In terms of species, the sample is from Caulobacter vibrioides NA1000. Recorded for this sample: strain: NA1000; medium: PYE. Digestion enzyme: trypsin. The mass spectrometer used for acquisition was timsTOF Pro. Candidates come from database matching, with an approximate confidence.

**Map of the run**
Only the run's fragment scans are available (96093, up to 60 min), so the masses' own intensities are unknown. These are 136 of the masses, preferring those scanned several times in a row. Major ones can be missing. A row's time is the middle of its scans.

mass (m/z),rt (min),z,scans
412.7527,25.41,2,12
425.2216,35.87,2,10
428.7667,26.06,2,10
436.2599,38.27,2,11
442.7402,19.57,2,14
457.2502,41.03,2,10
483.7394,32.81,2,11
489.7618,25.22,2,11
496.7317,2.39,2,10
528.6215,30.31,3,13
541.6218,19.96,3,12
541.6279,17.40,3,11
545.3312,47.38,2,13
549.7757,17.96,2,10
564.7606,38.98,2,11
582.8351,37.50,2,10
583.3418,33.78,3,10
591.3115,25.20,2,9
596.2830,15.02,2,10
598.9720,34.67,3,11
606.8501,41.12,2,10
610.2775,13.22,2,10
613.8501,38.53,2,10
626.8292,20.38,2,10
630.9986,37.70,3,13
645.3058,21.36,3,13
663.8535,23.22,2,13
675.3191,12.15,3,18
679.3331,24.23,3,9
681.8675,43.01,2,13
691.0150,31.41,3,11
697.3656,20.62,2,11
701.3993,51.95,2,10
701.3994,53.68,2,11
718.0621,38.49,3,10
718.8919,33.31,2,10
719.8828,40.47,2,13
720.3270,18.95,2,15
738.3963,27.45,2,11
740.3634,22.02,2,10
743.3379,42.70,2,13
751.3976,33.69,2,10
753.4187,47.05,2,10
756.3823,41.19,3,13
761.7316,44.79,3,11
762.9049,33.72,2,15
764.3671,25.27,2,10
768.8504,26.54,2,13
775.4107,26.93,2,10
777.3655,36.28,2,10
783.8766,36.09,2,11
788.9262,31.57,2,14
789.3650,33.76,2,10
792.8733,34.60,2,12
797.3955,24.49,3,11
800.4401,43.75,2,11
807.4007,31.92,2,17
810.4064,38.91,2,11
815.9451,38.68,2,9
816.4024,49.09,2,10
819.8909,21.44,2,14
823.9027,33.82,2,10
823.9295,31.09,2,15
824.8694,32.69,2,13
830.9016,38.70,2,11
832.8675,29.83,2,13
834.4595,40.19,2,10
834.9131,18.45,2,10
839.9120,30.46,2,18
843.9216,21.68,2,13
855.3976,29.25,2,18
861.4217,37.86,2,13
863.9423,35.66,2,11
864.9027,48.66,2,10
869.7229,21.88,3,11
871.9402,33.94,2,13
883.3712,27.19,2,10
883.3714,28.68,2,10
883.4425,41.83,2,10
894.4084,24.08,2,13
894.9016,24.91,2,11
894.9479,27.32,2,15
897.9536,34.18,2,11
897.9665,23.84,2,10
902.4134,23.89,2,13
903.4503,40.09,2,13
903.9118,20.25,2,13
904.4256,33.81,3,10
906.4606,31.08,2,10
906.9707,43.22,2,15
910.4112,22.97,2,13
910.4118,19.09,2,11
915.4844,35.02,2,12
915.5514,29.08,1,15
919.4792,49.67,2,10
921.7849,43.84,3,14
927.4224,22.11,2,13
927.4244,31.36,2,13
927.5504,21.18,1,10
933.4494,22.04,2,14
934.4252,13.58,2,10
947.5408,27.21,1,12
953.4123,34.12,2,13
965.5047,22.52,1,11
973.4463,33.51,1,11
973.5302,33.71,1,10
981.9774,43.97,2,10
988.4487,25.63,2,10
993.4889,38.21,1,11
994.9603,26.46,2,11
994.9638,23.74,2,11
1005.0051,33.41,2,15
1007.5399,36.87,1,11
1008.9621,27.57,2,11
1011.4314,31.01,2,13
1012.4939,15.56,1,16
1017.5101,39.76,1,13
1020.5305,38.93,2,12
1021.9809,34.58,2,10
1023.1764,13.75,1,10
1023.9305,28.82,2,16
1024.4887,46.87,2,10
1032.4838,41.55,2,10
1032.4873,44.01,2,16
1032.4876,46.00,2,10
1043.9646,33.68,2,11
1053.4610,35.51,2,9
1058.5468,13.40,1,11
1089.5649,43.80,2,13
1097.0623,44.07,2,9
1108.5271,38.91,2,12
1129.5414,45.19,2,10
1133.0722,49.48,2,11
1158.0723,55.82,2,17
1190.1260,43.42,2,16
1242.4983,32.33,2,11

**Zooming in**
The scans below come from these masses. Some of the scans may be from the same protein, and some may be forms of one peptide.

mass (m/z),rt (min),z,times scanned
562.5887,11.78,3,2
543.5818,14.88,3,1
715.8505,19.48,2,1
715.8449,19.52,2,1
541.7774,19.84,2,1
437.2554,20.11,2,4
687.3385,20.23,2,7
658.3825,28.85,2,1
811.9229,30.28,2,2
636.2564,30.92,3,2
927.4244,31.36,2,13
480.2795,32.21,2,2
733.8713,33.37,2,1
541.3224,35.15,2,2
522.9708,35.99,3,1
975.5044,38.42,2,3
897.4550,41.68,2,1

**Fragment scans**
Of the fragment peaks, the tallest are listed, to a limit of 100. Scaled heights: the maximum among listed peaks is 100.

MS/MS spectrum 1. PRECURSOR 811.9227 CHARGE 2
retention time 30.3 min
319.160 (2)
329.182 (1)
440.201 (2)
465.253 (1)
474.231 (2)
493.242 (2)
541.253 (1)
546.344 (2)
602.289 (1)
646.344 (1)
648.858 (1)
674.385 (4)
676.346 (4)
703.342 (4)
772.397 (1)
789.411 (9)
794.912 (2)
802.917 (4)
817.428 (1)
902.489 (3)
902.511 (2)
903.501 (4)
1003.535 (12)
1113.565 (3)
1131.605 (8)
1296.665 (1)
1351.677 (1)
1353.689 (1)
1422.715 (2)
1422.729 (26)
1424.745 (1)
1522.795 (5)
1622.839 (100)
Sequences that fit:
1) TVAGYQTLDEELKR (confident)
Protein: Transcription elongation factor GreA (greA, B8H1V7)
Fragment matches: b4 (329.182), b5-H2O (474.231), b6-H2O (602.289), y5 (674.385), y11++ (676.346), b7-H2O (703.342), y6-NH3 (772.397), y6 (789.411), prec-H2O++ (802.917), y7 (902.489), y8 (1003.535), y9 (1131.605), y11 (1351.677), y12 (1422.729), prec (1622.839)

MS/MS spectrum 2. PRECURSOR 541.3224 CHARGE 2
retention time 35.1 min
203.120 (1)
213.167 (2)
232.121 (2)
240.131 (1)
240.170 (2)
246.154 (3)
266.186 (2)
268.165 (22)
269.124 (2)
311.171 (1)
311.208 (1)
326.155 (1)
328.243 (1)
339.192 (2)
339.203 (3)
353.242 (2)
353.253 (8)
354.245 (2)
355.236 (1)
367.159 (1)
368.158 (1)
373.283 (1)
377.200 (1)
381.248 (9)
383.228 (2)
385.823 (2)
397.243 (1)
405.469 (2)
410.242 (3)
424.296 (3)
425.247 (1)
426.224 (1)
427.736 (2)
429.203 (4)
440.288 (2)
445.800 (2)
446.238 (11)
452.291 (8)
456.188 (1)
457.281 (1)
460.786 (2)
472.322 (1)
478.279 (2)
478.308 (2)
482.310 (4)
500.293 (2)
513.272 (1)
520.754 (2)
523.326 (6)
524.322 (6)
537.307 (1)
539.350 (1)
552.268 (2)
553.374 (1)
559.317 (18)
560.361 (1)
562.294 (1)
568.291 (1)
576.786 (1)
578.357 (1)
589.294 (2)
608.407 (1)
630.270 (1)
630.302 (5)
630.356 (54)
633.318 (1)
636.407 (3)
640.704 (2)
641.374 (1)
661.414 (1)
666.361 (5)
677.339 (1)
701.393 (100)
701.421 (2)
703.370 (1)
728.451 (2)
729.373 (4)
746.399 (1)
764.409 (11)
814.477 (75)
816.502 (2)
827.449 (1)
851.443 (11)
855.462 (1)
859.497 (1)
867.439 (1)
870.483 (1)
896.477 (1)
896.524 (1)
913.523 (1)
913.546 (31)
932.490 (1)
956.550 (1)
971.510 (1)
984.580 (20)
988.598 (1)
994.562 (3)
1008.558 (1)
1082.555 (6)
Sequences that fit:
1) PAVIAAIAEAR (confident)
Protein: Transcription elongation factor GreA (greA, B8H1V7)
Fragment matches: a3 (240.170), y2 (246.154), b3 (268.165), a4 (353.253), int AVIA (355.236), b4 (381.248), y4-NH3 (429.203), y4 (446.238), b5 (452.291), y9++ (457.281), b6 (523.326), y5 (559.317), y6 (630.356), b7 (636.407), y7 (701.393), y8 (814.477), y9-NH3 (896.524), y9 (913.546), y10 (984.580)

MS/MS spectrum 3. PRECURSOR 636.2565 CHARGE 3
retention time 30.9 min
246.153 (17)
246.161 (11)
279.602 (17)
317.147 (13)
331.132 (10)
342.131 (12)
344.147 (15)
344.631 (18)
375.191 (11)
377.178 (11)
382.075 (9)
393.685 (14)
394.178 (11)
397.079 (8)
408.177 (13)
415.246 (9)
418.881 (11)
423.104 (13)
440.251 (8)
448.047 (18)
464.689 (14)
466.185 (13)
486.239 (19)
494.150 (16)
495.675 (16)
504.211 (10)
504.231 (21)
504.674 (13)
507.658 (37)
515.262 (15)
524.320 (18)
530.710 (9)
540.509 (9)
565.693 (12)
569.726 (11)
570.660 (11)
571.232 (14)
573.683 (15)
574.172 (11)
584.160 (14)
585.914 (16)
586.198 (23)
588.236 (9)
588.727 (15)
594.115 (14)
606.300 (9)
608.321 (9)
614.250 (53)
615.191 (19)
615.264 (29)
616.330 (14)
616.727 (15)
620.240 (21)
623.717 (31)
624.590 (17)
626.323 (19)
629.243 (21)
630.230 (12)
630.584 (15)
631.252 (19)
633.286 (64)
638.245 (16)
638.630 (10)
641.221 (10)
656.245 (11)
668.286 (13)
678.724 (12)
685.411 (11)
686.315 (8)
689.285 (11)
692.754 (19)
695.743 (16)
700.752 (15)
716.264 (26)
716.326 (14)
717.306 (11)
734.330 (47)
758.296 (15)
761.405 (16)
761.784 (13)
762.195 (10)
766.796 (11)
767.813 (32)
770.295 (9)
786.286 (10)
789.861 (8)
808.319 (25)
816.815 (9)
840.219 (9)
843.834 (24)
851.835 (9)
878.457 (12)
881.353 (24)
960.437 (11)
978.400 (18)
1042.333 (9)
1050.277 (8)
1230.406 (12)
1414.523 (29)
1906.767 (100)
Sequences that fit:
1) FGATVSVVDEDTEEEAR and an iron(III) ion in place of three protons (+52.911 Da), position not fixed by the fragments (probable)
Protein: Transcription elongation factor GreA (greA, B8H1V7)
Fragment matches: y2 (246.153), y5++ (317.147), y3 (375.191), b4 (377.178), y4-H2O (486.239), y9++ (573.683), y5-H2O (615.264), prec-NH3+++ (630.584), y5 (633.286), y12++ (716.264), y6-H2O (716.326), y6-NH3 (717.306), y6 (734.330), b8 (761.405), y15++ (851.835), y8 (978.400)

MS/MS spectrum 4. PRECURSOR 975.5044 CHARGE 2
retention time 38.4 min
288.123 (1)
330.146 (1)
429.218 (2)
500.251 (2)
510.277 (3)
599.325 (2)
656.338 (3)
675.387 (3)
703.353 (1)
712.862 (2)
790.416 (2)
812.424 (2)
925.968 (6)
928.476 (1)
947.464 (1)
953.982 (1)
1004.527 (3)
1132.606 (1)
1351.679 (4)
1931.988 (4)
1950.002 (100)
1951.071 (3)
Sequences that fit:
1) VPMTVAGYQTLDEELKR (probable)
Protein: Transcription elongation factor GreA (greA, B8H1V7)
Fragment matches: b4 (429.218), b5-H2O (510.277), b6 (599.325), b7 (656.338), y12-NH3++ (703.353), y16++ (925.968), b9 (947.464), y11 (1351.679), prec (1950.002)

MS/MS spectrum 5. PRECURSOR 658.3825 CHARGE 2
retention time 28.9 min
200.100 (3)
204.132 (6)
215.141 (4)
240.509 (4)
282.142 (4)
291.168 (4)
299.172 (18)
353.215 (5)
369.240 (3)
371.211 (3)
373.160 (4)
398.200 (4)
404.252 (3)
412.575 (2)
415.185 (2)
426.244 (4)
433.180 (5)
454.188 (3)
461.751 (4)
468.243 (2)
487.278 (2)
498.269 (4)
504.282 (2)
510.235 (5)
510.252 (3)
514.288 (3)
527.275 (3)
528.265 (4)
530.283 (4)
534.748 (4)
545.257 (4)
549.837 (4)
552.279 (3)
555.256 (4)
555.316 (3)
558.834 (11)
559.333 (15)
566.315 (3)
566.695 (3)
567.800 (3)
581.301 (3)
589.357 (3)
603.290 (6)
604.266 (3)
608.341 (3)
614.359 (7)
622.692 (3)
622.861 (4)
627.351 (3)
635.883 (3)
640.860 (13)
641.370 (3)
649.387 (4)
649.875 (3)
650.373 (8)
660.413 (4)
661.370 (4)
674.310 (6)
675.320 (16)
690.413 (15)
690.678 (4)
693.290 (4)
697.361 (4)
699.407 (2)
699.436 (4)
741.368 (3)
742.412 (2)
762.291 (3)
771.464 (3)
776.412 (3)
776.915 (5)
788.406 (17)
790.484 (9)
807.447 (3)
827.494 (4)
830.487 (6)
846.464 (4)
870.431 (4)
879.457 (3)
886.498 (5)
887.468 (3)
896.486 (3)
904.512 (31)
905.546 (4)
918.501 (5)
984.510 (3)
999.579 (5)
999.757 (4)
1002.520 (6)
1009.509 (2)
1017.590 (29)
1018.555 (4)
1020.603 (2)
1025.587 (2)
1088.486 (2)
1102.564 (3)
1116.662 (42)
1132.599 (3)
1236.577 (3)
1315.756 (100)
Sequences that fit:
1) AQVIDVTK(cam)LSGK (probable)
Protein: Transcription elongation factor GreA (greA, B8H1V7)
Fragment matches: b2 (200.100), y2 (204.132), b3-NH3 (282.142), y3 (291.168), b3 (299.172), y4 (404.252), b5-NH3 (510.252), b5 (527.275), y10-H2O++ (549.837), y10++ (558.834), y5 (589.357), b6-H2O (608.341), y11-NH3++ (614.359), y11++ (622.861), prec-H2O++ (649.387), prec-NH3++ (649.875), y6 (690.413), y7-H2O (771.464), y8-H2O (886.498), y8-NH3 (887.468), y8 (904.512), y9-H2O (999.579), y9 (1017.590), b9 (1025.587), y10 (1116.662), prec (1315.756)

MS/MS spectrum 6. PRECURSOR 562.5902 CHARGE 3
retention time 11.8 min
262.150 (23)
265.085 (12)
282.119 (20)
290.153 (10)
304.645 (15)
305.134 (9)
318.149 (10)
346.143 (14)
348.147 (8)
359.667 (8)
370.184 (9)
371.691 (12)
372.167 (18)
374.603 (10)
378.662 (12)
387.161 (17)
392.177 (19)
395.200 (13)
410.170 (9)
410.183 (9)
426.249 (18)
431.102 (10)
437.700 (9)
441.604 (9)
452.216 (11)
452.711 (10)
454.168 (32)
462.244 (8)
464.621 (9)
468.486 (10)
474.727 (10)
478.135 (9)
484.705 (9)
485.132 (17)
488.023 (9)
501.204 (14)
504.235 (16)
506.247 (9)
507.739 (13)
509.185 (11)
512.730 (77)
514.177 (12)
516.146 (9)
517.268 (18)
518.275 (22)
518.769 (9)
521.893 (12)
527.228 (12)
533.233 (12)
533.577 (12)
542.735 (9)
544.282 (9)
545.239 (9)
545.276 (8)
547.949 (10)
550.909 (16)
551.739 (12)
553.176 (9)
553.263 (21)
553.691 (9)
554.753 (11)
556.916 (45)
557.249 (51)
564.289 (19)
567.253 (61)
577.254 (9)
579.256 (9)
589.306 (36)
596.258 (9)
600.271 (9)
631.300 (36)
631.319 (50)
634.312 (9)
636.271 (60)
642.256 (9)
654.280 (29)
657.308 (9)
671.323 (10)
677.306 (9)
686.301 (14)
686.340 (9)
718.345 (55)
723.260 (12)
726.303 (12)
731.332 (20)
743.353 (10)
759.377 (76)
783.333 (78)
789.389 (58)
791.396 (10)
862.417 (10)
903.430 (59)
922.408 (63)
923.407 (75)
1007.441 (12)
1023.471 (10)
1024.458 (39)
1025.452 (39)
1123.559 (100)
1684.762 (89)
Sequences that fit:
1) SH(cam)GDLSENAEYHAAK (possible)
2) SHGD(cam)LSENAEYHAAK (unlikely)
3) (cam)-SHGDLSENAEYHAAK (unlikely)
The fragments leave the site open.
Protein: Transcription elongation factor GreA (greA, B8H1V7), if the peptide is right
Fragment matches for the leading candidate: b2 (282.119), int YHA (372.167), y7++ (395.200), y4 (426.249), y8++ (452.216), b4 (454.168), b9++ (484.705), y9-H2O++ (507.739), y14+++ (533.577), y10-NH3++ (551.739), prec-NH3+++ (556.916), prec-NH3+++ iso1 (557.249), b5 (567.253), y5 (589.306), b6-H2O (636.271), b6 (654.280), y6 (718.345), b13-NH3++ (726.303), b7 (783.333), y7 (789.389), y8 (903.430)

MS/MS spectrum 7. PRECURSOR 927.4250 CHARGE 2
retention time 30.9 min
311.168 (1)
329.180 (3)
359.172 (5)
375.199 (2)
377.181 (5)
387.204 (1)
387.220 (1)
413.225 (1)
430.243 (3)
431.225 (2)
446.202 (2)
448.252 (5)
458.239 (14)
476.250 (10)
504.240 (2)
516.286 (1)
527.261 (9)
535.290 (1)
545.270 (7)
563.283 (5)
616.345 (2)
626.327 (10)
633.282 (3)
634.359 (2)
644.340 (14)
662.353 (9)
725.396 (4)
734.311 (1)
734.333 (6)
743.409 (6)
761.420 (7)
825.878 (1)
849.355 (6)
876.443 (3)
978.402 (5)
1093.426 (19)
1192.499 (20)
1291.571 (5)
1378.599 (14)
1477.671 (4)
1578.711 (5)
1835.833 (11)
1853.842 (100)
Against scan 3, the neutral mass is about 52.91 Da lighter. Shared peaks include that scan's b4, b8, y3, y5, y6 and y8.
Sequences that fit:
1) FGATVSVVDEDTEEEAR (confident)
Protein: Transcription elongation factor GreA (greA, B8H1V7)
Fragment matches: int GATV (329.180), b4-H2O (359.172), y3 (375.199), b4 (377.181), a5 (448.252), b5-H2O (458.239), b5 (476.250), y4 (504.240), a6 (535.290), b6-H2O (545.270), b6 (563.283), y5 (633.282), a7 (634.359), b7-H2O (644.340), b7 (662.353), y6 (734.333), b8-H2O (743.409), b8 (761.420), y7 (849.355), b9 (876.443), y8 (978.402), y9 (1093.426), y10 (1192.499), y11 (1291.571), y12 (1378.599), y13 (1477.671), y14 (1578.711), prec (1853.842)

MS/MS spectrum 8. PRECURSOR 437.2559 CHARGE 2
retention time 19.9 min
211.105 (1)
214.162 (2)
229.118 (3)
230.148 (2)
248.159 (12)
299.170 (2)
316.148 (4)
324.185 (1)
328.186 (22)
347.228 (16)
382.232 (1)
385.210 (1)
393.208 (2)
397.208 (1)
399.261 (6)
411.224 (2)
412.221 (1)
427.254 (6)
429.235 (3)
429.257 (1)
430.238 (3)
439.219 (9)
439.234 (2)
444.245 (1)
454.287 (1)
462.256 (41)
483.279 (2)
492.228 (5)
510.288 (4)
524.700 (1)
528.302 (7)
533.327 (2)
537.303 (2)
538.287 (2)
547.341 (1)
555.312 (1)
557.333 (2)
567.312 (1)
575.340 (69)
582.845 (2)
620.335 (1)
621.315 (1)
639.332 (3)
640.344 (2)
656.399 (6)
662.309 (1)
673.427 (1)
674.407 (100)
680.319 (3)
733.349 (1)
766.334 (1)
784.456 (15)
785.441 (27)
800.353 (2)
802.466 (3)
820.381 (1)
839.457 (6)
Relative to scan 5, the neutral mass is about 442.25 Da lighter. Recurring here: scan 5's b3. Shifted by that mass: scan 5's y6 to 248.159 (y2 here), y8 to 462.256 (y4 here), y9 to 575.340 (y5 here), y10 to 674.407 (y6 here).
Sequences that fit:
1) AQVIDVTK (confident)
Protein: Transcription elongation factor GreA (greA, B8H1V7)
Fragment matches: int ID (229.118), y2-H2O (230.148), y2 (248.159), b3 (299.170), int DVT (316.148), int VID (328.186), y3 (347.228), int VIDV (427.254), int IDVT (429.235), y4-H2O (444.245), y4 (462.256), y5-H2O (557.333), y5 (575.340), y6-H2O (656.399), y6 (674.407), y7-H2O (784.456), y7-NH3 (785.441), y7 (802.466)

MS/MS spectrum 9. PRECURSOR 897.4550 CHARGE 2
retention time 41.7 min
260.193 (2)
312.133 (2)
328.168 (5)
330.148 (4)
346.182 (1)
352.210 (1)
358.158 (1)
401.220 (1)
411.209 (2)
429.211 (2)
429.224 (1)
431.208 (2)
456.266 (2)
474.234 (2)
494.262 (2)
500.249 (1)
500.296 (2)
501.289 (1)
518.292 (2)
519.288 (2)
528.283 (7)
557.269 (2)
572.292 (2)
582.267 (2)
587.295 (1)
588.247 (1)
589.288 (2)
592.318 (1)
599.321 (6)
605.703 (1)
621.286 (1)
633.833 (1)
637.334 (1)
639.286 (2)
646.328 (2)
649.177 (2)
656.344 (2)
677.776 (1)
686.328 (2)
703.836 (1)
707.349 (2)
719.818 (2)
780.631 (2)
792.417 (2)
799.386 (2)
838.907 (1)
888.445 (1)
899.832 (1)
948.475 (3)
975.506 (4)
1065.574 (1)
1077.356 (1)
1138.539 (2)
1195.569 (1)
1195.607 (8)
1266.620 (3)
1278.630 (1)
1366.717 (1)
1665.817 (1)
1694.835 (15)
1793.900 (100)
Compared with scan 4, this peptide measures about 156.10 Da lighter. Recurring here: that scan's b4, b6 and b7. Shifted by that mass: that scan's y11 to 1195.569 (y10 here).
Sequences that fit:
1) VPMTVAGYQTLDEELK (confident)
Protein: Transcription elongation factor GreA (greA, B8H1V7)
Fragment matches: y2 (260.193), b3 (328.168), int PMT (330.148), int LDE (358.158), a4 (401.220), b4-H2O (411.209), b4 (429.211), int PMTVA (500.249), y4 (518.292), b5 (528.283), y10-H2O++ (589.288), b6 (599.321), b7 (656.344), y14++ (799.386), y15-H2O++ (838.907), prec-H2O++ (888.445), y8 (975.506), y10 (1195.569), y11 (1266.620), y15 (1694.835), prec (1793.900)

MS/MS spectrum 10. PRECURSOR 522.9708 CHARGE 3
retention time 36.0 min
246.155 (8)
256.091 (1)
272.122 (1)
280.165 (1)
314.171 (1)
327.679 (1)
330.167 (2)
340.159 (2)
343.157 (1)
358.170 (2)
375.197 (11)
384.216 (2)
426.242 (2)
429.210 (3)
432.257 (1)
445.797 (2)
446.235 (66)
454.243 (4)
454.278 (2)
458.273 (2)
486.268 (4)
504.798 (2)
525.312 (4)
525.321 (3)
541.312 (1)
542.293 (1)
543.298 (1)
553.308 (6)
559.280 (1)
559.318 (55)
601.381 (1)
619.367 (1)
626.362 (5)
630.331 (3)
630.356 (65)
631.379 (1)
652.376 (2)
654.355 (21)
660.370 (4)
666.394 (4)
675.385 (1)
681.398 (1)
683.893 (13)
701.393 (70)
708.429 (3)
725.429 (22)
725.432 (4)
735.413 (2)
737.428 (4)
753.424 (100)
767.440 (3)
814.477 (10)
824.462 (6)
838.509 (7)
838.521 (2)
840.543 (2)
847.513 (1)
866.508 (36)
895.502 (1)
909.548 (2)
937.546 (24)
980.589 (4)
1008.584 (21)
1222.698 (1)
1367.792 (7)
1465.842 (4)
Compared with scan 2, the neutral mass is about 485.26 Da heavier. The peaks in common include scan 2's y2, y4, y5, y6, y7 and y8. Shifted by that mass: scan 2's b3 to 753.424 (b7 here), b4 to 866.508 (b8 here), b5 to 937.546 (b9 here), b6 to 1008.584 (b10 here).
Sequences that fit:
1) TVERPAVIAAIAEAR (confident)
Protein: Transcription elongation factor GreA (greA, B8H1V7)
Fragment matches: y2 (246.155), int AEA (272.122), y5++ (280.165), int IAE (314.171), b6++ (327.679), b3 (330.167), y3-NH3 (358.170), y3 (375.197), y4-NH3 (429.210), y4 (446.235), int ERPA (454.243), a4 (458.273), b4 (486.268), b10++ (504.798), y5-NH3 (542.293), y5 (559.318), y12++ (619.367), a6 (626.362), y6 (630.356), b13-H2O++ (652.376), b6 (654.355), y13-NH3++ (675.385), y13++ (683.893), y7 (701.393), a7 (725.429), b7-H2O (735.413), b7 (753.424), y8 (814.477), a8 (838.509), b8 (866.508), a9 (909.548), b9 (937.546), a10 (980.589), b10 (1008.584), y14 (1465.842)

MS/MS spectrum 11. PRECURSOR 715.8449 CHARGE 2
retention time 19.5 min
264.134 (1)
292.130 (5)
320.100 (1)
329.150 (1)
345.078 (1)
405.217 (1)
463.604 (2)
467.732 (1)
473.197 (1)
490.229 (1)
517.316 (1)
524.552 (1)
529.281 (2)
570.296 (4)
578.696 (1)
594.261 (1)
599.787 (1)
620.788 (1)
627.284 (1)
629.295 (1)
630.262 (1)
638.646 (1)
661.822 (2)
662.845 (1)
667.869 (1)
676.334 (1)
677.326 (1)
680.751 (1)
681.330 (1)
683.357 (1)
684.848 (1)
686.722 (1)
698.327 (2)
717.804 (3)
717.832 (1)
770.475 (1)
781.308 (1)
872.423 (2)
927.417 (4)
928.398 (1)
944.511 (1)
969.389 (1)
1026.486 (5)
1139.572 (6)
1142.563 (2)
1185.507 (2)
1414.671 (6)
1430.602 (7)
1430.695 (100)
Sequences that fit:
1) YQIVGDH(cam)EADVK (unlikely)
Protein: Transcription elongation factor GreA (greA, B8H1V7), if the peptide is right
Fragment matches: a2 (264.134), b2 (292.130), b3 (405.217), y10++ (570.296), b6 (676.334), y8 (927.417), y9 (1026.486), y10 (1139.572), b10 (1185.507), prec (1430.695)

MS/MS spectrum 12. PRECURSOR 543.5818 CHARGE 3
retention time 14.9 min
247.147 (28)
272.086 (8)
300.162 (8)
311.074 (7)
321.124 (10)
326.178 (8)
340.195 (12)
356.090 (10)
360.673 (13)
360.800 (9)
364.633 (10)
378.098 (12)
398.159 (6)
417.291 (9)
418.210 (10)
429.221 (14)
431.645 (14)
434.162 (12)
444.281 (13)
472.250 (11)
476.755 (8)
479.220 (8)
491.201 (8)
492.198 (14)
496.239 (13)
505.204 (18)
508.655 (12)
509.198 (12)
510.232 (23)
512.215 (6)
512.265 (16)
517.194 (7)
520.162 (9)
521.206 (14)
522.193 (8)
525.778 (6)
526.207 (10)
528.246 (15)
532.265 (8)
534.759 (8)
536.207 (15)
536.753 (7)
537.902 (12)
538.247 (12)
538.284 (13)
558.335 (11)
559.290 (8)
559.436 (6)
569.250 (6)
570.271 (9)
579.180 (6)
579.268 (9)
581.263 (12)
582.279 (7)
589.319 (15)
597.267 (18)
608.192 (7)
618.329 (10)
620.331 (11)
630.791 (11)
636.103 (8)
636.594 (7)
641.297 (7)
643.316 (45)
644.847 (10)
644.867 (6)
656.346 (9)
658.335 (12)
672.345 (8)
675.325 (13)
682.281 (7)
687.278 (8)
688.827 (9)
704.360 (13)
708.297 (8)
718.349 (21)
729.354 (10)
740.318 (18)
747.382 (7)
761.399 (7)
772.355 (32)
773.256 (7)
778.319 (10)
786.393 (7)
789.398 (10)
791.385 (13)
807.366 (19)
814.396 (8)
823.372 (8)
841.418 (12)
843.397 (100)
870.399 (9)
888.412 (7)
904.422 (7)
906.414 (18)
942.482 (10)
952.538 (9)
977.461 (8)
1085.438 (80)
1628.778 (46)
Sequences that fit:
1) SHGDLSENAEYHAAK (probable)
Protein: Transcription elongation factor GreA (greA, B8H1V7)
Fragment matches: b5 (510.232), b10-NH3++ (512.215), prec-NH3+++ (537.902), y5 (589.319), b6 (597.267), b7-H2O (708.297), y6 (718.349), y7-NH3 (772.355), y7 (789.398)

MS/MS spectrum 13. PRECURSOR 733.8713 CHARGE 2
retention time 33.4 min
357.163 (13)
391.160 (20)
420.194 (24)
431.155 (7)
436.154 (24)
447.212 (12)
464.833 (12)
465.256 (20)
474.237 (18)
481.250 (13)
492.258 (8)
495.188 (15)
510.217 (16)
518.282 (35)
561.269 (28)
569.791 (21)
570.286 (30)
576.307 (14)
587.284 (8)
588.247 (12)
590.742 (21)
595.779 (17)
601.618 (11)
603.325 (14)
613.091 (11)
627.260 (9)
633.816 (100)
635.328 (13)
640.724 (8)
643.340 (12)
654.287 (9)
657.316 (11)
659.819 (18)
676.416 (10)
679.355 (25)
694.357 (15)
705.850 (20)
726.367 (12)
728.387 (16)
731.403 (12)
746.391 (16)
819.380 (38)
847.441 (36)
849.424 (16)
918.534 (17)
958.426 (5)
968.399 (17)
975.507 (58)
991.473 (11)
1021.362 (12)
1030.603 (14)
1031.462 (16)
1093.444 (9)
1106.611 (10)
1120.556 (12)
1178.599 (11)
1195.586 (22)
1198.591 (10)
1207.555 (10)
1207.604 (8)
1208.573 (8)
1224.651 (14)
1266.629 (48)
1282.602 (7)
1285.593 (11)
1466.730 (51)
Compared with scan 1, this peptide measures about 156.10 Da lighter. Shifted by that mass: scan 1's y5 to 518.282 (y4 here), y7 to 746.391 (y6 here), y8 to 847.441 (y7 here), y9 to 975.507 (y8 here), y11 to 1195.586 (y10 here).
Sequences that fit:
1) TVAGYQTLDEELK (confident)
Protein: Transcription elongation factor GreA (greA, B8H1V7)
Fragment matches: b5-H2O (474.237), y4 (518.282), y9-NH3++ (561.269), y9++ (569.791), y11++ (633.816), y6-H2O (728.387), y6 (746.391), y7 (847.441), y8 (975.507), y9-H2O (1120.556), y10 (1195.586), b11 (1207.555), y11 (1266.629)

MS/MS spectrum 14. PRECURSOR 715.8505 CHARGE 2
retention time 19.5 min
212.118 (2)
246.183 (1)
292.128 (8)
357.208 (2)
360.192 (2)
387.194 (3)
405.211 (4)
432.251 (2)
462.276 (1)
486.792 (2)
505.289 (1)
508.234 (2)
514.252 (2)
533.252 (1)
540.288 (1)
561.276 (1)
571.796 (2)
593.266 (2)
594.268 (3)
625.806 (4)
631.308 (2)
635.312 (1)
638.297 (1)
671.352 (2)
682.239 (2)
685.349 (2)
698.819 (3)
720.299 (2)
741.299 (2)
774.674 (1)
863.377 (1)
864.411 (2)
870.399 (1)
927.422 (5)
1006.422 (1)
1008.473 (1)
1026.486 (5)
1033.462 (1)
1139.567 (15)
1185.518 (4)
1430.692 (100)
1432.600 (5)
Sequences that fit:
1) YQIVGDH(cam)EADVK (likely)
Protein: Transcription elongation factor GreA (greA, B8H1V7), if the peptide is right
Fragment matches: y2 (246.183), b2 (292.128), b3 (405.211), y4 (432.251), y10-H2O++ (561.276), b10++ (593.266), y11-NH3++ (625.806), b7 (870.399), y8 (927.422), y9-H2O (1008.473), y9 (1026.486), y10 (1139.567), b10 (1185.518), prec (1430.692)

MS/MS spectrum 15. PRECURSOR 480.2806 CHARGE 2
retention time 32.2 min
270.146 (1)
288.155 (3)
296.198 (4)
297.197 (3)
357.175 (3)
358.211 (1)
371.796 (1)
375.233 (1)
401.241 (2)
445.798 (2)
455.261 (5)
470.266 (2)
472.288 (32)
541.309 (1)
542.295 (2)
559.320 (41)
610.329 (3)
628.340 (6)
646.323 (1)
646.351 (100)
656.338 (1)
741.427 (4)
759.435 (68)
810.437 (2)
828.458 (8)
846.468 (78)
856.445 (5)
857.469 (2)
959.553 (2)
Sequences that fit:
1) ISLSSPLSR (confident)
Protein: Transcription elongation factor GreA (greA, B8H1V7)
Fragment matches: int SLS-H2O (270.146), int SLS (288.155), b3-H2O (296.198), y3-NH3 (358.211), y3 (375.233), b4 (401.241), y4-NH3 (455.261), b5-H2O (470.266), y4 (472.288), y5-H2O (541.309), y5-NH3 (542.295), y5 (559.320), y6-H2O (628.340), y6 (646.351), y7-H2O (741.427), y7 (759.435), y8-H2O (828.458), y8 (846.468), prec (959.553)

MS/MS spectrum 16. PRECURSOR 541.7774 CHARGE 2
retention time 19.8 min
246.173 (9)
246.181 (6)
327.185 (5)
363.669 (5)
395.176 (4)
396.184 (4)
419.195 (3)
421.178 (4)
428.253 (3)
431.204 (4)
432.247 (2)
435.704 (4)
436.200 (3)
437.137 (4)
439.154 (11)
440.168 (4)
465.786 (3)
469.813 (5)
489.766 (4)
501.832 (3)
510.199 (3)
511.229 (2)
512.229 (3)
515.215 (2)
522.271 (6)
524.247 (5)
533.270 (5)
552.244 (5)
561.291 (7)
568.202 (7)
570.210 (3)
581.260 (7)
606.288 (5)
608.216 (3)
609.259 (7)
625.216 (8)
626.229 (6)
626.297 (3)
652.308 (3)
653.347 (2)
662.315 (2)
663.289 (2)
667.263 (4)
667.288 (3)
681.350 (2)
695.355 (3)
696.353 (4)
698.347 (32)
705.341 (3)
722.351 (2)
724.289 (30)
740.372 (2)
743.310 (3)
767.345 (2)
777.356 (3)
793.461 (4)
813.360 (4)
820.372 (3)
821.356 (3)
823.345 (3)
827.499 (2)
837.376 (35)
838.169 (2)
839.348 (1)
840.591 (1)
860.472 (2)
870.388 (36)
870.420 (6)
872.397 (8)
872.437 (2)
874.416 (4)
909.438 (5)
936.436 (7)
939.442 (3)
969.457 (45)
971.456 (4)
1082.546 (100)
Sequences that fit:
1) IVGDHEADVK (confident)
Protein: Transcription elongation factor GreA (greA, B8H1V7)
Fragment matches: y2 (246.181), b8++ (419.195), y4 (432.247), y8++ (435.704), b5 (522.271), prec-NH3++ (533.270), y5 (561.291), y6 (698.347), b7 (722.351), y7 (813.360), b8 (837.376), y8 (870.388), b9 (936.436), y9 (969.457), prec (1082.546)

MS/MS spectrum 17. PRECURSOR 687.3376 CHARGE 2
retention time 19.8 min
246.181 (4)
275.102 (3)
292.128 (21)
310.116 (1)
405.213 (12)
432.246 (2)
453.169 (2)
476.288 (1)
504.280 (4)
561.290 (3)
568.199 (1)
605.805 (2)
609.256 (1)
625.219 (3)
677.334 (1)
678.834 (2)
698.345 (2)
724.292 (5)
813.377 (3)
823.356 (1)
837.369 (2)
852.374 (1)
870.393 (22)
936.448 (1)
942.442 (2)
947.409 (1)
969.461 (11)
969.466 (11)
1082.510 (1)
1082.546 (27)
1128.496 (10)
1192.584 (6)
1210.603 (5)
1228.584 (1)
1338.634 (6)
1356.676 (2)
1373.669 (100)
Relative to scan 16, this peptide measures about 291.12 Da heavier. Shared peaks include scan 16's y2, y4, y5, y6, y8 and y9. Moved by the same mass: scan 16's b5 to 813.377 (b7 here), b8 to 1128.496 (b10 here).
Sequences that fit:
1) YQIVGDHEADVK (confident)
Protein: Transcription elongation factor GreA (greA, B8H1V7)
Fragment matches: y2 (246.181), b2-NH3 (275.102), b2 (292.128), int GDH (310.116), b3 (405.213), y4 (432.246), int DHEA (453.169), a4 (476.288), b4 (504.280), y5 (561.290), y11++ (605.805), y6 (698.345), b7 (813.377), y8-H2O (852.374), y8 (870.393), b8 (942.442), y9 (969.466), y10 (1082.546), b10 (1128.496), y11-H2O (1192.584), y11 (1210.603), prec (1373.669)

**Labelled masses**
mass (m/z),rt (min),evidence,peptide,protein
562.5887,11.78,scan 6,SH(cam)GDLSENAEYHAAK (uncertain),"greA, if the peptide is right"
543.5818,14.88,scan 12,SHGDLSENAEYHAAK,greA
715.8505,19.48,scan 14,YQIVGDH(cam)EADVK (uncertain),"greA, if the peptide is right"
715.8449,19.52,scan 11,YQIVGDH(cam)EADVK (only a guess),"greA, if the peptide is right"
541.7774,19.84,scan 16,IVGDHEADVK,greA
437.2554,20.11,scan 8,AQVIDVTK,greA
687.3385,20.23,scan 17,YQIVGDHEADVK,greA
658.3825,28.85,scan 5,AQVIDVTK(cam)LSGK,greA
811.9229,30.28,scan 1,TVAGYQTLDEELKR,greA
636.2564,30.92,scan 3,FGATVSVVDEDTEEEAR with an iron(III) ion in place of three protons (+52.911 Da) (unlocalised),greA
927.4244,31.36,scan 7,FGATVSVVDEDTEEEAR,greA
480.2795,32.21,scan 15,ISLSSPLSR,greA
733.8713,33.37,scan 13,TVAGYQTLDEELK,greA
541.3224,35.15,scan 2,PAVIAAIAEAR,greA
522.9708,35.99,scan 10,TVERPAVIAAIAEAR,greA
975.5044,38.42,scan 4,VPMTVAGYQTLDEELKR,greA
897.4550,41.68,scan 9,VPMTVAGYQTLDEELK,greA

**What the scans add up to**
- Scans 1, 2, 3, 4, 5, 7, 8, 9, 10, 12, 13, 15, 16 and 17: 13 peptides of Transcription elongation factor GreA (greA, B8H1V7). These scans cover residues 4-20, 23-52, 72-83, 87-115 and 119-127 of its 157 residues. Scans 6, 11 and 14 may belong here too.